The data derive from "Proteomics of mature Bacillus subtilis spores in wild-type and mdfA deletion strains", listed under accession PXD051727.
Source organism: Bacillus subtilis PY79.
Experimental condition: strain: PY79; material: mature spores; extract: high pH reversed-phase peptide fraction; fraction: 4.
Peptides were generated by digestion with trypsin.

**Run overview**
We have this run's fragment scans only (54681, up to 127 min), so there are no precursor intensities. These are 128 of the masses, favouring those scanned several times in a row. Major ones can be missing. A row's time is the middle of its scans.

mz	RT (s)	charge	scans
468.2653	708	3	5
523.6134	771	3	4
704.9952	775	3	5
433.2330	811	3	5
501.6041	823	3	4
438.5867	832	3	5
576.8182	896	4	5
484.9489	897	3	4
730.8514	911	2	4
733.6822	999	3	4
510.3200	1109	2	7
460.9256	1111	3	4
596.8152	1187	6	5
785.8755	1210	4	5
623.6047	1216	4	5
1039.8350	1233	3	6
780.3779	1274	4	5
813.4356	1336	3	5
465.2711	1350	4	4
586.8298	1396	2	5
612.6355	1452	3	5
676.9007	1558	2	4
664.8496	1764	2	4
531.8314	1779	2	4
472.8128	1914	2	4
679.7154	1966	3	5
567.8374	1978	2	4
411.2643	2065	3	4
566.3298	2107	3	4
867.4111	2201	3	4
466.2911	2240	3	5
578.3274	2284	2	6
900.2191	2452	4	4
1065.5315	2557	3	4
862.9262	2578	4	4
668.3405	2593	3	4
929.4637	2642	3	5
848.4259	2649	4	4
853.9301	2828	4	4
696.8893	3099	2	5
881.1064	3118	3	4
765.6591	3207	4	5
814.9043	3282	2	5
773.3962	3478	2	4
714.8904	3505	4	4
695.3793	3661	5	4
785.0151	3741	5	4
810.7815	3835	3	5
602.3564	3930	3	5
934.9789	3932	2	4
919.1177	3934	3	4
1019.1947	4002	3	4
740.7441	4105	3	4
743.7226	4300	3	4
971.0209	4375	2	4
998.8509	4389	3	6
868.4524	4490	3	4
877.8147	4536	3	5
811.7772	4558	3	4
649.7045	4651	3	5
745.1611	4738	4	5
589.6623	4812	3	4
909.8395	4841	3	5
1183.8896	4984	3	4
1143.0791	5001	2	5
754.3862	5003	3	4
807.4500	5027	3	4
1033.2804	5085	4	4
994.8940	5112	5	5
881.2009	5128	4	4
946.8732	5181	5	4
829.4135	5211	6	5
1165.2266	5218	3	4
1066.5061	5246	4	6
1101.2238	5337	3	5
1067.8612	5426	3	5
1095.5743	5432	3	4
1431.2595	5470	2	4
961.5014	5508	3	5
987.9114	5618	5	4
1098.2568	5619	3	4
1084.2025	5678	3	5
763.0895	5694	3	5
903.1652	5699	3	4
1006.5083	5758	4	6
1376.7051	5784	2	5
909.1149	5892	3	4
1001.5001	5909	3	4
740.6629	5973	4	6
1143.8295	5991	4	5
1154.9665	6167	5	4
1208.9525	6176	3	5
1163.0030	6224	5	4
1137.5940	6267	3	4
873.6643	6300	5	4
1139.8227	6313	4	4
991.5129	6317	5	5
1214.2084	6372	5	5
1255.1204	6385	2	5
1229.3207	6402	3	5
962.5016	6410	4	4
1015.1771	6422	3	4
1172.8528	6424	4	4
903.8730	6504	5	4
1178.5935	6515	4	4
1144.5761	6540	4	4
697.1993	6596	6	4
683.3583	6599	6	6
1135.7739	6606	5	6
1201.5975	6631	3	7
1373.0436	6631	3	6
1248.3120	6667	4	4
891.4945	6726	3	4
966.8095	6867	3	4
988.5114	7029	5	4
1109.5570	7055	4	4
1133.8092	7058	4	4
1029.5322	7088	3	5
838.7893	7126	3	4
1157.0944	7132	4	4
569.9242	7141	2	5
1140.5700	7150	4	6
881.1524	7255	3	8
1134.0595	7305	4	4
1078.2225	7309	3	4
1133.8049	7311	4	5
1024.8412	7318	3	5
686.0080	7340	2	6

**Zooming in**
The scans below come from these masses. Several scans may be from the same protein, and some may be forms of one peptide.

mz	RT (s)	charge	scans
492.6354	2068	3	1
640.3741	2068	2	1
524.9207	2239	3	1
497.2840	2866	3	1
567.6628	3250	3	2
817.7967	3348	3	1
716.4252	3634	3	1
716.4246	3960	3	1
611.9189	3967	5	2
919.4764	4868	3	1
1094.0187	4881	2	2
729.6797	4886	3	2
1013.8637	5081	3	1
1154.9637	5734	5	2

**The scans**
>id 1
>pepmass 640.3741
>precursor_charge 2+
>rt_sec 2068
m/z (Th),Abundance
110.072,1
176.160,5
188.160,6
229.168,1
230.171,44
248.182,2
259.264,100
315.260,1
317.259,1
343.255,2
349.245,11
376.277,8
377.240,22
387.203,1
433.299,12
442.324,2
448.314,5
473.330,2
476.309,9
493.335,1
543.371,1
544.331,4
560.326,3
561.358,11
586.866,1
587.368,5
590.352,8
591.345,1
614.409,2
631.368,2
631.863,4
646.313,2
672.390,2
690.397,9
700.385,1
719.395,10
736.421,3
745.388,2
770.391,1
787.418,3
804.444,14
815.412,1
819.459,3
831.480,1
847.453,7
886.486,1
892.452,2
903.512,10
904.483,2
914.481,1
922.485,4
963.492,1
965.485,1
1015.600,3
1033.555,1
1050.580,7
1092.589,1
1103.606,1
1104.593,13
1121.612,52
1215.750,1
Peak identities:
ion	m/z
y1	376.277
y2	433.299
y3	561.358
y4	690.397
y5	804.444
y6	903.512
b1	377.240
b2	476.309
b3	590.352
b4	719.395
b5	847.453
b6	904.483
y3-NH3	544.331
y4-H2O	672.390
y5-NH3	787.418
y6-NH3	886.486
a1	349.245
a2	448.314
a5	819.459
parent-H2O++	631.368
parent-NH3++	631.863
cleaved tag	230.171
Best hit: (tmt)-FVNEQGK(tmt) - high
Protein: Catalase-2 (katE, P42234)

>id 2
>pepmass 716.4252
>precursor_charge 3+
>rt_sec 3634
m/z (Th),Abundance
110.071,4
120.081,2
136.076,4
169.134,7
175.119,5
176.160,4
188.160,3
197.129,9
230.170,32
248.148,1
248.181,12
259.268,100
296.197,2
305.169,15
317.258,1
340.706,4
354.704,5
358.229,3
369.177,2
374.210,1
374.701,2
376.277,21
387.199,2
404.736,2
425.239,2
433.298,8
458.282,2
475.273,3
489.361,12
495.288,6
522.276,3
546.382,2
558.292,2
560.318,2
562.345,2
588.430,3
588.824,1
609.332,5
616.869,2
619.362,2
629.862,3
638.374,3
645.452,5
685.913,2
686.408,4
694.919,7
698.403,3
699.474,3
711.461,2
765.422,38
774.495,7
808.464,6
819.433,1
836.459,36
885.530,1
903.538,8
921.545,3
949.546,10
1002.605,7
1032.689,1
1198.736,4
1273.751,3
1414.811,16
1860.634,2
Peak identities:
ion	m/z
y1	376.277
y2	489.361
y3	588.430
y4	645.452
y5	774.495
y6	903.538
y7	1002.605
y9	1198.736
b1	358.229
b2	495.288
b2++	248.148
b3	609.332
b3++	305.169
b4++	354.704
b5	765.422
b6	836.459
b7	949.546
b7++	475.273
y6-H2O	885.530
b5-H2O++	374.210
b5-NH3++	374.701
b6-NH3	819.433
a6	808.464
a7	921.545
int(PV-CO)	169.134
int(PV)	197.129
int(PVV)	296.197
int(PVVE)	425.239
Imm-H	110.071
cleaved tag	230.170
Best hit: (tmt)-QHNVGAIPVVEQ(deam)GVLK(tmt) - high
Protein: CBS domain-containing protein YhcV (yhcV, P54606)

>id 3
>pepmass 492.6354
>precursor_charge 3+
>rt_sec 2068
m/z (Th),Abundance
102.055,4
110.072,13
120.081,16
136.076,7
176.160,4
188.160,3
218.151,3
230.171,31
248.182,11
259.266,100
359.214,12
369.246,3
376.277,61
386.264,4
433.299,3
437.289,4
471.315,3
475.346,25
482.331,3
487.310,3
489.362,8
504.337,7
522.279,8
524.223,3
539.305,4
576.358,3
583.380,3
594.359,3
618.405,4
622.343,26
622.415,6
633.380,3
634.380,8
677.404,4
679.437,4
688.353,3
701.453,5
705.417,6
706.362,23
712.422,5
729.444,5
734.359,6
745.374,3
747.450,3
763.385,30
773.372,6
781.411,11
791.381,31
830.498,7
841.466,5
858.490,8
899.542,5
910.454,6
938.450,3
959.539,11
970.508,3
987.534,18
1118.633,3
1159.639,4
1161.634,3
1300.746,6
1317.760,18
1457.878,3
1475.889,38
Peak identities:
ion	m/z
y1	376.277
y2	489.362
y3	618.405
y4	747.450
b4	729.444
b5	858.490
b6	987.534
b2-NH3	482.331
b3-NH3	583.380
b4-NH3	712.422
b5-NH3	841.466
b6-NH3	970.508
a4	701.453
a5	830.498
a6	959.539
parent	1475.889
Imm-E	102.055
cleaved tag	230.171
Best hit: (tmt)-RLTEEEIK(tmt) - fairly high
Protein: Uncharacterized oxidoreductase YqkF (yqkF, P54569)

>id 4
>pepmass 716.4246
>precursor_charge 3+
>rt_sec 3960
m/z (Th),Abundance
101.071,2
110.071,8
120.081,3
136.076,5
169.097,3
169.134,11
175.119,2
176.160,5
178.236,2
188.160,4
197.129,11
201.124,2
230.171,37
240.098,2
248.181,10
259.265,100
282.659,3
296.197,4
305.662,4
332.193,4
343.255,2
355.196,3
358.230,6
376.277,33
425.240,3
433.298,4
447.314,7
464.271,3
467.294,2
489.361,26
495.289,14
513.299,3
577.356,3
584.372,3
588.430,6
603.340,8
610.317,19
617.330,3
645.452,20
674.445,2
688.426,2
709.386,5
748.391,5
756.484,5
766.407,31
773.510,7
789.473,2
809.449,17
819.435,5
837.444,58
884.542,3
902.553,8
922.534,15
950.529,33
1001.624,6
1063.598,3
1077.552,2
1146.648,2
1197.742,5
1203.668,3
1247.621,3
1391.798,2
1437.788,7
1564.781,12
The same precursor as scan 2, but 5 min later. A modification may sit on another residue here, which would move the fragments between the two sites. The peaks in common include that scan's b1, b2, y1, y2, y3 and y4.
Peak identities:
ion	m/z
y1	376.277
y2	489.361
y3	588.430
y4	645.452
y5	773.510
y6	902.553
y7	1001.624
y9	1197.742
b1	358.230
b2	495.289
b3	610.317
b3++	305.662
b4	709.386
b4++	355.196
b5	766.407
b6	837.444
b7	950.529
b9	1146.648
y5-NH3	756.484
y6-H2O	884.542
b5-H2O	748.391
b6-H2O	819.435
a2	467.294
a6	809.449
a7	922.534
int(PV-CO)	169.134
int(PV)	197.129
int(PVV)	296.197
int(PVVE)	425.240
Imm-Q	101.071
Imm-H	110.071
cleaved tag	230.171
Best hit: (tmt)-QHN(deam)VGAIPVVEQGVLK(tmt) - high
Protein: CBS domain-containing protein YhcV (yhcV, P54606)

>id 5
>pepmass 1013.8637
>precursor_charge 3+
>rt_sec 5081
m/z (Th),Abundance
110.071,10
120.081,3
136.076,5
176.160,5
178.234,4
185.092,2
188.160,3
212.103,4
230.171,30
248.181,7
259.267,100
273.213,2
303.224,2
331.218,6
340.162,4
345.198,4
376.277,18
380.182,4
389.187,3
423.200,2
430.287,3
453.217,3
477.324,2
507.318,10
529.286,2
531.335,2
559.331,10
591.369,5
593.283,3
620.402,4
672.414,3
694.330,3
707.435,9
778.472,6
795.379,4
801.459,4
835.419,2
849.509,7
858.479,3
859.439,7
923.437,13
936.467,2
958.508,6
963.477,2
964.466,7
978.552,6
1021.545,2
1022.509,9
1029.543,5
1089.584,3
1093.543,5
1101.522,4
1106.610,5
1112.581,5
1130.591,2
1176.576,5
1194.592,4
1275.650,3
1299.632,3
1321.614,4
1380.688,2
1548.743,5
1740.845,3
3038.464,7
Peak identities:
ion	m/z
y1	376.277
y2	507.318
y3	620.402
y4	707.435
y5	778.472
y6	849.509
y7	978.552
y8	1106.610
b1	345.198
b3	593.283
b4	694.330
b5	795.379
b6	923.437
b7	1022.509
b8	1093.543
b9	1194.592
b11	1380.688
y8-NH3	1089.584
b3-CH4SO	529.286
b6-CH4SO	859.439
b7-CH4SO	958.508
b8-CH4SO	1029.543
b9-CH4SO	1130.591
b9-H2O	1176.576
b10-H2O	1275.650
int(PNQ)	340.162
cleaved tag	230.171
Best hit: (tmt)-DTM(ox)TTQVATVSPNQTIQEAASLMK(tmt) - high
Protein: CBS domain-containing protein YhcV (yhcV, P54606)

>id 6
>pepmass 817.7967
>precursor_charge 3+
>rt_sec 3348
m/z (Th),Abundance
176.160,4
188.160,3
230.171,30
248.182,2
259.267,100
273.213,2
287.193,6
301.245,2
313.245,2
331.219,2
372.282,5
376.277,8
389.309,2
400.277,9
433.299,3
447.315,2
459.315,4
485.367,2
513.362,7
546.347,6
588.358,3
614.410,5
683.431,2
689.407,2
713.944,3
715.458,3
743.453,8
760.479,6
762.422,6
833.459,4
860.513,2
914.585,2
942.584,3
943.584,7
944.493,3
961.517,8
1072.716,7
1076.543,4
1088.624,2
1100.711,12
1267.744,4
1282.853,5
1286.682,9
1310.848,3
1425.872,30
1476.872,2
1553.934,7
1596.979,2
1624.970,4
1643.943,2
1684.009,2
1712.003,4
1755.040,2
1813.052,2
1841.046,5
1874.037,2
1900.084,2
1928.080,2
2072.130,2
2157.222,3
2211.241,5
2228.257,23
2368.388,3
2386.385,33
Peak identities:
ion	m/z
y1	376.277
b1	287.193
b2	400.277
b3	513.362
b4	614.410
b5	743.453
b6	1100.711
b8	1310.848
b9	1425.872
b10	1553.934
b11	1624.970
b12	1712.003
b13	1841.046
b14	1928.080
y2-CH4SO	459.315
y3-CH4SO	546.347
y5-CH4SO	762.422
y6-CH4SO	833.459
y7-CH4SO	961.517
y8-CH4SO	1076.543
y10-CH4SO	1286.682
y11-CH4SO	1643.943
y13-CH4SO	1874.037
a2	372.282
a3	485.367
a5	715.458
a6	1072.716
a8	1282.853
a11	1596.979
a12	1684.009
a13	1813.052
a14	1900.084
int(TEK(tmt))	588.358
int(K(tmt)PLD)	683.431
cleaved tag	230.171
Best hit: (tmt)-GLLTEK(tmt)PLDQASESM(ox)K(tmt) as its M+1 isotope - high
Protein: Uncharacterized oxidoreductase YqkF (yqkF, P54569)

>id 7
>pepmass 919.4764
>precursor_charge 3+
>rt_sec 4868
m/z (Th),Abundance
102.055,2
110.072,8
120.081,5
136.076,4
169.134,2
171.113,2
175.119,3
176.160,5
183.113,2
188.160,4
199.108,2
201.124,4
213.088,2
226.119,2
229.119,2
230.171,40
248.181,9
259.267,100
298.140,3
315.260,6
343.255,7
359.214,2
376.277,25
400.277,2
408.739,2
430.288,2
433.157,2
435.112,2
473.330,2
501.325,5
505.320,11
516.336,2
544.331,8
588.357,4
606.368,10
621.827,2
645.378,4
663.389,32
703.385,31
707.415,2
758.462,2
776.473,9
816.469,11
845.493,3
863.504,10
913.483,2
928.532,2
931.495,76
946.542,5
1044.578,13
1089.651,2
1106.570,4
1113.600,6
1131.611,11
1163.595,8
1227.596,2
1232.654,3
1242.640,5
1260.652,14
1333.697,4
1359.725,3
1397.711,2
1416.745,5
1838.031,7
Peak identities:
ion	m/z
y1	376.277
y2	505.320
y3	606.368
y4	663.389
y5	776.473
y6	863.504
y9	1227.596
y11	1397.711
b1	343.255
b2	400.277
b3	501.325
b4	588.357
b5	703.385
b6	816.469
b7	931.495
b8	1044.578
b9	1131.611
b10	1260.652
b11	1359.725
b12	1416.745
y4-H2O	645.378
y5-H2O	758.462
y6-H2O	845.493
y7-CH4SO	946.542
y8-CH4SO	1106.570
y9-CH4SO	1163.595
y11-CH4SO	1333.697
b9-H2O	1113.600
b10-H2O	1242.640
a1	315.260
a3	473.330
a10	1232.654
int(GL)	171.113
int(IS-H2O)	183.113
int(IS)	201.124
int(DL)	229.119
Imm-E	102.055
cleaved tag	230.171
Best hit: (tmt)-LGTSDLDISEVGLGC(cam)M(ox)SLGTEK(tmt) - high
Protein: Uncharacterized oxidoreductase YqkF (yqkF, P54569)

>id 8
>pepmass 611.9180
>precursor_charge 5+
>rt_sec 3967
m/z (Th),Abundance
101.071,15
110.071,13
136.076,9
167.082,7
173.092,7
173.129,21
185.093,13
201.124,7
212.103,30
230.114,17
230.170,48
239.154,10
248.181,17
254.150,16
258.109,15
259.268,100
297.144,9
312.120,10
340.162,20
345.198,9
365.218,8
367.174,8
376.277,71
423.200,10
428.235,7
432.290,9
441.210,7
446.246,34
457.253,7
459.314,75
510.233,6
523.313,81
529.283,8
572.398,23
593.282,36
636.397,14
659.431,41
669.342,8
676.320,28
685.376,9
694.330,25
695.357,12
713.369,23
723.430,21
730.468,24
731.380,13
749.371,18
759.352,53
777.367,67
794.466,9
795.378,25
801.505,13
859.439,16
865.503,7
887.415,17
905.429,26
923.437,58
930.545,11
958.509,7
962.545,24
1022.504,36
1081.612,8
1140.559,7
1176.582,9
Relative to scan 5, the neutral mass is about 15.98 Da heavier. The peaks in common include scan 5's b1, b3, b4, b5, b6, b7 and y1. Shifted by that mass: that scan's y2 to 523.313, y3 to 636.397, y4 to 723.430, y5 to 794.466, y6 to 865.503.
Peak identities:
ion	m/z
y1	376.277
y2	523.313
y3	636.397
y4	723.430
y5	794.466
y6	865.503
b1	345.198
b2	446.246
b3	593.282
b4	694.330
b5	795.378
b6	923.437
b7	1022.504
y2-CH4SO	459.314
y3-CH4SO	572.398
y4-CH4SO	659.431
y5-CH4SO	730.468
y6-CH4SO	801.505
y7-CH4SO	930.545
b2-H2O	428.235
b3-CH4SO	529.283
b4-H2O	676.320
b5-CH4SO	731.380
b5-H2O	777.367
b6-CH4SO	859.439
b6-H2O	905.429
b7-CH4SO	958.509
b9-H2O	1176.582
int(AAS-H2O)	212.103
int(AAS)	230.114
int(PNQ)	340.162
int(PNQT)	441.210
Imm-Q	101.071
cleaved tag	230.170
Best hit: (tmt)-DTM(ox)TTQVATVSPNQTIQEAASLM(ox)K(tmt) - high
Protein: CBS domain-containing protein YhcV (yhcV, P54606)

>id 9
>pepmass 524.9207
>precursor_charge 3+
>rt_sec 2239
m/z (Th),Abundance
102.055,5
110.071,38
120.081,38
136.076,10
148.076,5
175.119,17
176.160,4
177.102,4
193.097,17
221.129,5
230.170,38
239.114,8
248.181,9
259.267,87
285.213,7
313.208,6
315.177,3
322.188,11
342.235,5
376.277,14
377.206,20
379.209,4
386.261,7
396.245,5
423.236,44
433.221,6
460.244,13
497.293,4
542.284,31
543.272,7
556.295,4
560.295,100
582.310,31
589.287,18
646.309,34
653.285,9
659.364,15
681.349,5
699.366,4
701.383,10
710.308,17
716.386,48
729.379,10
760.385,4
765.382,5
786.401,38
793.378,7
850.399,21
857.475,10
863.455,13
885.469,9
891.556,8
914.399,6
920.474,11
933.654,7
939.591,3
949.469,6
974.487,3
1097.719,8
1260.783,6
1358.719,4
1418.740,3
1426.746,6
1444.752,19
Peak identities:
ion	m/z
y1	175.119
y2	322.188
y3	423.236
y4	560.295
y5	659.364
y6	716.386
y7	863.455
y8	920.474
b1	377.206
b3	653.285
b4	710.308
b6	914.399
y4-H2O	542.284
y4-NH3	543.272
y6-NH3	699.366
b2-CH4SO	460.244
b3-CH4SO	589.287
b4-CH4SO	646.309
b5-CH4SO	793.378
b6-CH4SO	850.399
b7-CH4SO	949.469
int(HT)	239.114
Imm-E	102.055
Imm-H	110.071
Imm-F	120.081
cleaved tag	230.170
Best hit: (tmt)-M(ox)M(ox)EGFGVHTFR - high
Protein: Catalase-2 (katE, P42234)

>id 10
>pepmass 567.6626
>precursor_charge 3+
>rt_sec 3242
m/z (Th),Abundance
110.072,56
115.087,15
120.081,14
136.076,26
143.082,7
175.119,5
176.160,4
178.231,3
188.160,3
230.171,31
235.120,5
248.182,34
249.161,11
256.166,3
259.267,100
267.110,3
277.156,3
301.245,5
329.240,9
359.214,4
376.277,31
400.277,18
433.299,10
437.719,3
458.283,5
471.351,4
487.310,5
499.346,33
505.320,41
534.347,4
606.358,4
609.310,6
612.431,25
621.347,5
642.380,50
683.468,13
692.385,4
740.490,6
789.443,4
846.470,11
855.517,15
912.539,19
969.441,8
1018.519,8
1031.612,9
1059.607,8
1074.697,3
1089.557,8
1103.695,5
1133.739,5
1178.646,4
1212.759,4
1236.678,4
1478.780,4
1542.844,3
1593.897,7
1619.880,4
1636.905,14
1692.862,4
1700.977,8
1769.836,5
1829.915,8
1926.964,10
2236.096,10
Peak identities:
ion	m/z
y1	376.277
y2	505.320
y3	642.380
y4	789.443
y5	846.470
y7	1018.519
y8	1089.557
b1	329.240
b2	400.277
b3	499.346
b4	612.431
b5	683.468
b6	740.490
b7	855.517
b8	912.539
b9	1059.607
y2-H2O	487.310
a1	301.245
a3	471.351
a9	1031.612
parent	1700.977
int(HE)	267.110
Imm-H	110.072
Imm-F	120.081
cleaved tag	230.171
Best hit: (tmt)-VAVLAGN(deam)GFHEK(tmt) - high
Protein: Catalase-2 (katE, P42234)

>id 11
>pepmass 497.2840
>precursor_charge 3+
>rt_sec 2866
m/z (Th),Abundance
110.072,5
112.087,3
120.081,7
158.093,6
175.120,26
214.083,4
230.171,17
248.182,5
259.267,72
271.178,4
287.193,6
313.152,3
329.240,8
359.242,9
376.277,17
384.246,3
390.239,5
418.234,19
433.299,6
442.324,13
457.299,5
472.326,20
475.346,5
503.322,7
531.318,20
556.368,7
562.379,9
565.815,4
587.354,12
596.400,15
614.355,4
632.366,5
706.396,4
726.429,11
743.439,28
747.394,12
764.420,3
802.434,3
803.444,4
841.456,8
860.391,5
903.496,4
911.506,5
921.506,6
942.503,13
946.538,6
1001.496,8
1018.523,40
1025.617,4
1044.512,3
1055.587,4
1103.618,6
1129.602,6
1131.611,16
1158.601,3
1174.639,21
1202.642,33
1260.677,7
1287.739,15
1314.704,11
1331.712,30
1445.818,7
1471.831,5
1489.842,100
Peak identities:
ion	m/z
y1	175.120
y3	359.242
y4	472.326
y5	587.354
b1	287.193
b2	418.234
b3	531.318
b4	632.366
b5	747.394
b6	903.496
b7	1018.523
b8	1131.611
b9	1202.642
y1-NH3	158.093
y2-NH3	271.178
y6-NH3	726.429
y7-NH3	841.456
y8-NH3	942.503
y9-NH3	1055.587
b4-H2O	614.355
b7-NH3	1001.496
a2	390.239
a3	503.322
a8	1103.618
parent	1489.842
Imm-R-NH3	112.087
cleaved tag	230.171
Best hit: (tmt)-GMLTDRDIALR - high
Protein: CBS domain-containing protein YhcV (yhcV, P54606)

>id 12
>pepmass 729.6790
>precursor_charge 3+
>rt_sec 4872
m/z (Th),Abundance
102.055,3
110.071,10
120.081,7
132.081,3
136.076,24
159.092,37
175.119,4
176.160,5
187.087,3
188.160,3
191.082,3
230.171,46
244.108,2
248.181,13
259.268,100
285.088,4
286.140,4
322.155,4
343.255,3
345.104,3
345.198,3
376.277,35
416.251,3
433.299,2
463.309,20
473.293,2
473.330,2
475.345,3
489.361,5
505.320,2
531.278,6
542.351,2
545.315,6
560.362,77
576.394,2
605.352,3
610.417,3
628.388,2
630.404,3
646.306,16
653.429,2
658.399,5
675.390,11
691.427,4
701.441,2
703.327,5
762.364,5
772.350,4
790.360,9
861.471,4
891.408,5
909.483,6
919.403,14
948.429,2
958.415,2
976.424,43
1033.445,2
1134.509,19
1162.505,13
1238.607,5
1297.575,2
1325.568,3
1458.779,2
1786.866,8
Peak identities:
ion	m/z
y1	376.277
y2	463.309
y3	560.362
y4	675.390
y5	861.471
b1	416.251
b2	531.278
b3	646.306
b4	703.327
b5	790.360
b6	919.403
b7	976.424
b8	1162.505
b9	1325.568
y3-H2O	542.351
b5-H2O	772.350
b7-H2O	958.415
a5	762.364
a6	891.408
a7	948.429
a8	1134.509
a9	1297.575
int(GW)	244.108
Imm-E	102.055
Imm-Y	136.076
Imm-W	159.092
cleaved tag	230.171
Best hit: (tmt)-WDDGSEGWYWDPSK(tmt) as its M+1 isotope - high
Protein: Uncharacterized oxidoreductase YqkF (yqkF, P54569)

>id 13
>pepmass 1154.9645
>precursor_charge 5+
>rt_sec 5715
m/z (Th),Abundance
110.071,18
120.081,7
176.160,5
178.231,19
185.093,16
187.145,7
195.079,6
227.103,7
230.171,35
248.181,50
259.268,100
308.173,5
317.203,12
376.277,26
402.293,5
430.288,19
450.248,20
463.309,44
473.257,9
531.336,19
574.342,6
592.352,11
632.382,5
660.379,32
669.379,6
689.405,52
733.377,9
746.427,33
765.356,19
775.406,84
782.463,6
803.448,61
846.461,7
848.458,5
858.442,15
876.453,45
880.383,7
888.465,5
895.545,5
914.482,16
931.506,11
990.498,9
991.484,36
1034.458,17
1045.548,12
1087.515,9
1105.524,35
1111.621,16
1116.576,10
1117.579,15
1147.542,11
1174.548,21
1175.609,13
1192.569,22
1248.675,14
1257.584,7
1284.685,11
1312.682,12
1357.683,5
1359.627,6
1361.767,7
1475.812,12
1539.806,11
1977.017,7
Peak identities: none made
Best hit: no confident match

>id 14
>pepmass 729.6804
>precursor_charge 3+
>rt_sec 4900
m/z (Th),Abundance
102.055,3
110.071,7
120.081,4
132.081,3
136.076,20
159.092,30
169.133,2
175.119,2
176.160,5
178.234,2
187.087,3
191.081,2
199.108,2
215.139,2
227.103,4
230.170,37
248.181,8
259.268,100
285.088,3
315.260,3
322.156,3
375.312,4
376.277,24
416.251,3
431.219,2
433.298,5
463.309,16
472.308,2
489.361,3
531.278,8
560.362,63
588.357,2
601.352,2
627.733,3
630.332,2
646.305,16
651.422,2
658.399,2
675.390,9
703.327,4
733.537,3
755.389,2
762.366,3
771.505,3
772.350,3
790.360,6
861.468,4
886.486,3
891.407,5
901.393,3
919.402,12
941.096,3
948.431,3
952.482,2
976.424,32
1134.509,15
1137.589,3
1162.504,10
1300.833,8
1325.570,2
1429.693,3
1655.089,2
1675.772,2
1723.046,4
Peak identities:
ion	m/z
y1	376.277
y2	463.309
y3	560.362
y4	675.390
y5	861.468
b1	416.251
b2	531.278
b3	646.305
b4	703.327
b5	790.360
b6	919.402
b7	976.424
b8	1162.504
b9	1325.570
b5-H2O	772.350
b6-H2O	901.393
a5	762.366
a6	891.407
a7	948.431
a8	1134.509
Imm-E	102.055
Imm-Y	136.076
Imm-W	159.092
cleaved tag	230.170
Best hit: (tmt)-WDDGSEGWYWDPSK(tmt) as its M+1 isotope - high
Protein: Uncharacterized oxidoreductase YqkF (yqkF, P54569)

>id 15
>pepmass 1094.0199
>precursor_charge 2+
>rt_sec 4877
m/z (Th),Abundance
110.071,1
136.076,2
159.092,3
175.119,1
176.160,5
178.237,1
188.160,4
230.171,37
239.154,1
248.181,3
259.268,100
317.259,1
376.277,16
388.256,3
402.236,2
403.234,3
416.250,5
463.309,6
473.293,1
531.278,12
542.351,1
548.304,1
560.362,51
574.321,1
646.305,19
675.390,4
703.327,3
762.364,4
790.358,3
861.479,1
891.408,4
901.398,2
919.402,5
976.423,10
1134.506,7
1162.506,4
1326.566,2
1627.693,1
Peak identities:
ion	m/z
y1	376.277
y2	463.309
y3	560.362
y4	675.390
b1	416.250
b2	531.278
b3	646.305
b4	703.327
b5	790.358
b6	919.402
b7	976.423
b8	1162.506
y3-H2O	542.351
b6-H2O	901.398
a1	388.256
a5	762.364
a6	891.408
a8	1134.506
Imm-Y	136.076
Imm-W	159.092
cleaved tag	230.171
Best hit: (tmt)-WDDGSEGWYWDPSK(tmt) as its M+1 isotope - high
Protein: Uncharacterized oxidoreductase YqkF (yqkF, P54569)

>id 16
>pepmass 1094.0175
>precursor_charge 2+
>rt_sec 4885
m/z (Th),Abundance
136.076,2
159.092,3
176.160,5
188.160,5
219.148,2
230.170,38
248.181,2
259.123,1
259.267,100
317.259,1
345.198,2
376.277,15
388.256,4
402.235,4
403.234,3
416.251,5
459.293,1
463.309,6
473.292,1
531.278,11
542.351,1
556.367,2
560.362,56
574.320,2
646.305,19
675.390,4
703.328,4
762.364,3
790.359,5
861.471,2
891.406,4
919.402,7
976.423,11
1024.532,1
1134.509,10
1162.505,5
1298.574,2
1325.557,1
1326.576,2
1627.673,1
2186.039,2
Peak identities:
ion	m/z
y1	376.277
y2	463.309
y3	560.362
y4	675.390
y5	861.471
y6	1024.532
b1	416.251
b2	531.278
b3	646.305
b4	703.328
b5	790.359
b6	919.402
b7	976.423
b8	1162.505
b9	1325.557
y3-H2O	542.351
a1	388.256
a5	762.364
a6	891.406
a8	1134.509
parent	2186.039
Imm-Y	136.076
Imm-W	159.092
cleaved tag	230.170
Best hit: (tmt)-WDDGSEGWYWDPSK(tmt) as its M+1 isotope - high
Protein: Uncharacterized oxidoreductase YqkF (yqkF, P54569)

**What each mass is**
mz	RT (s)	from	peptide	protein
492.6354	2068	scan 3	(tmt)-RLTEEEIK(tmt)	yqkF
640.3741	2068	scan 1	(tmt)-FVNEQGK(tmt)	katE
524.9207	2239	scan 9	(tmt)-M(ox)M(ox)EGFGVHTFR	katE
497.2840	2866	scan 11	(tmt)-GMLTDRDIALR	yhcV
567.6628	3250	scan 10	(tmt)-VAVLAGN(deam)GFHEK(tmt)	katE
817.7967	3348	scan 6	(tmt)-GLLTEK(tmt)PLDQASESM(ox)K(tmt) as its M+1 isotope	yqkF
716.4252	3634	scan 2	(tmt)-QHNVGAIPVVEQ(deam)GVLK(tmt)	yhcV
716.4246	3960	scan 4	(tmt)-QHN(deam)VGAIPVVEQGVLK(tmt)	yhcV
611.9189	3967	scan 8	(tmt)-DTM(ox)TTQVATVSPNQTIQEAASLM(ox)K(tmt)	yhcV
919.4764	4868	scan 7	(tmt)-LGTSDLDISEVGLGC(cam)M(ox)SLGTEK(tmt)	yqkF
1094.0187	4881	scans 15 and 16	(tmt)-WDDGSEGWYWDPSK(tmt) as its M+1 isotope	yqkF
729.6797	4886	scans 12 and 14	(tmt)-WDDGSEGWYWDPSK(tmt) as its M+1 isotope	yqkF
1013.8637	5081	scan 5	(tmt)-DTM(ox)TTQVATVSPNQTIQEAASLMK(tmt)	yhcV
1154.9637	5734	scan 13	unassigned	-

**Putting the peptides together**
- Scans 1, 9 and 10: 3 peptides of Catalase-2 (katE, P42234). These scans cover residues 218-235 and 544-555 of its 686 residues.
- Scans 2, 4, 5, 8 and 11: 3 peptides of CBS domain-containing protein YhcV (yhcV, P54606). These scans cover residues 6-56 of its 140 residues.
- Scans 3, 6, 7, 12, 14, 15 and 16: 4 peptides of Uncharacterized oxidoreductase YqkF (yqkF, P54569). These scans cover residues 6-27, 81-94, 202-217 and 283-290 of its 306 residues.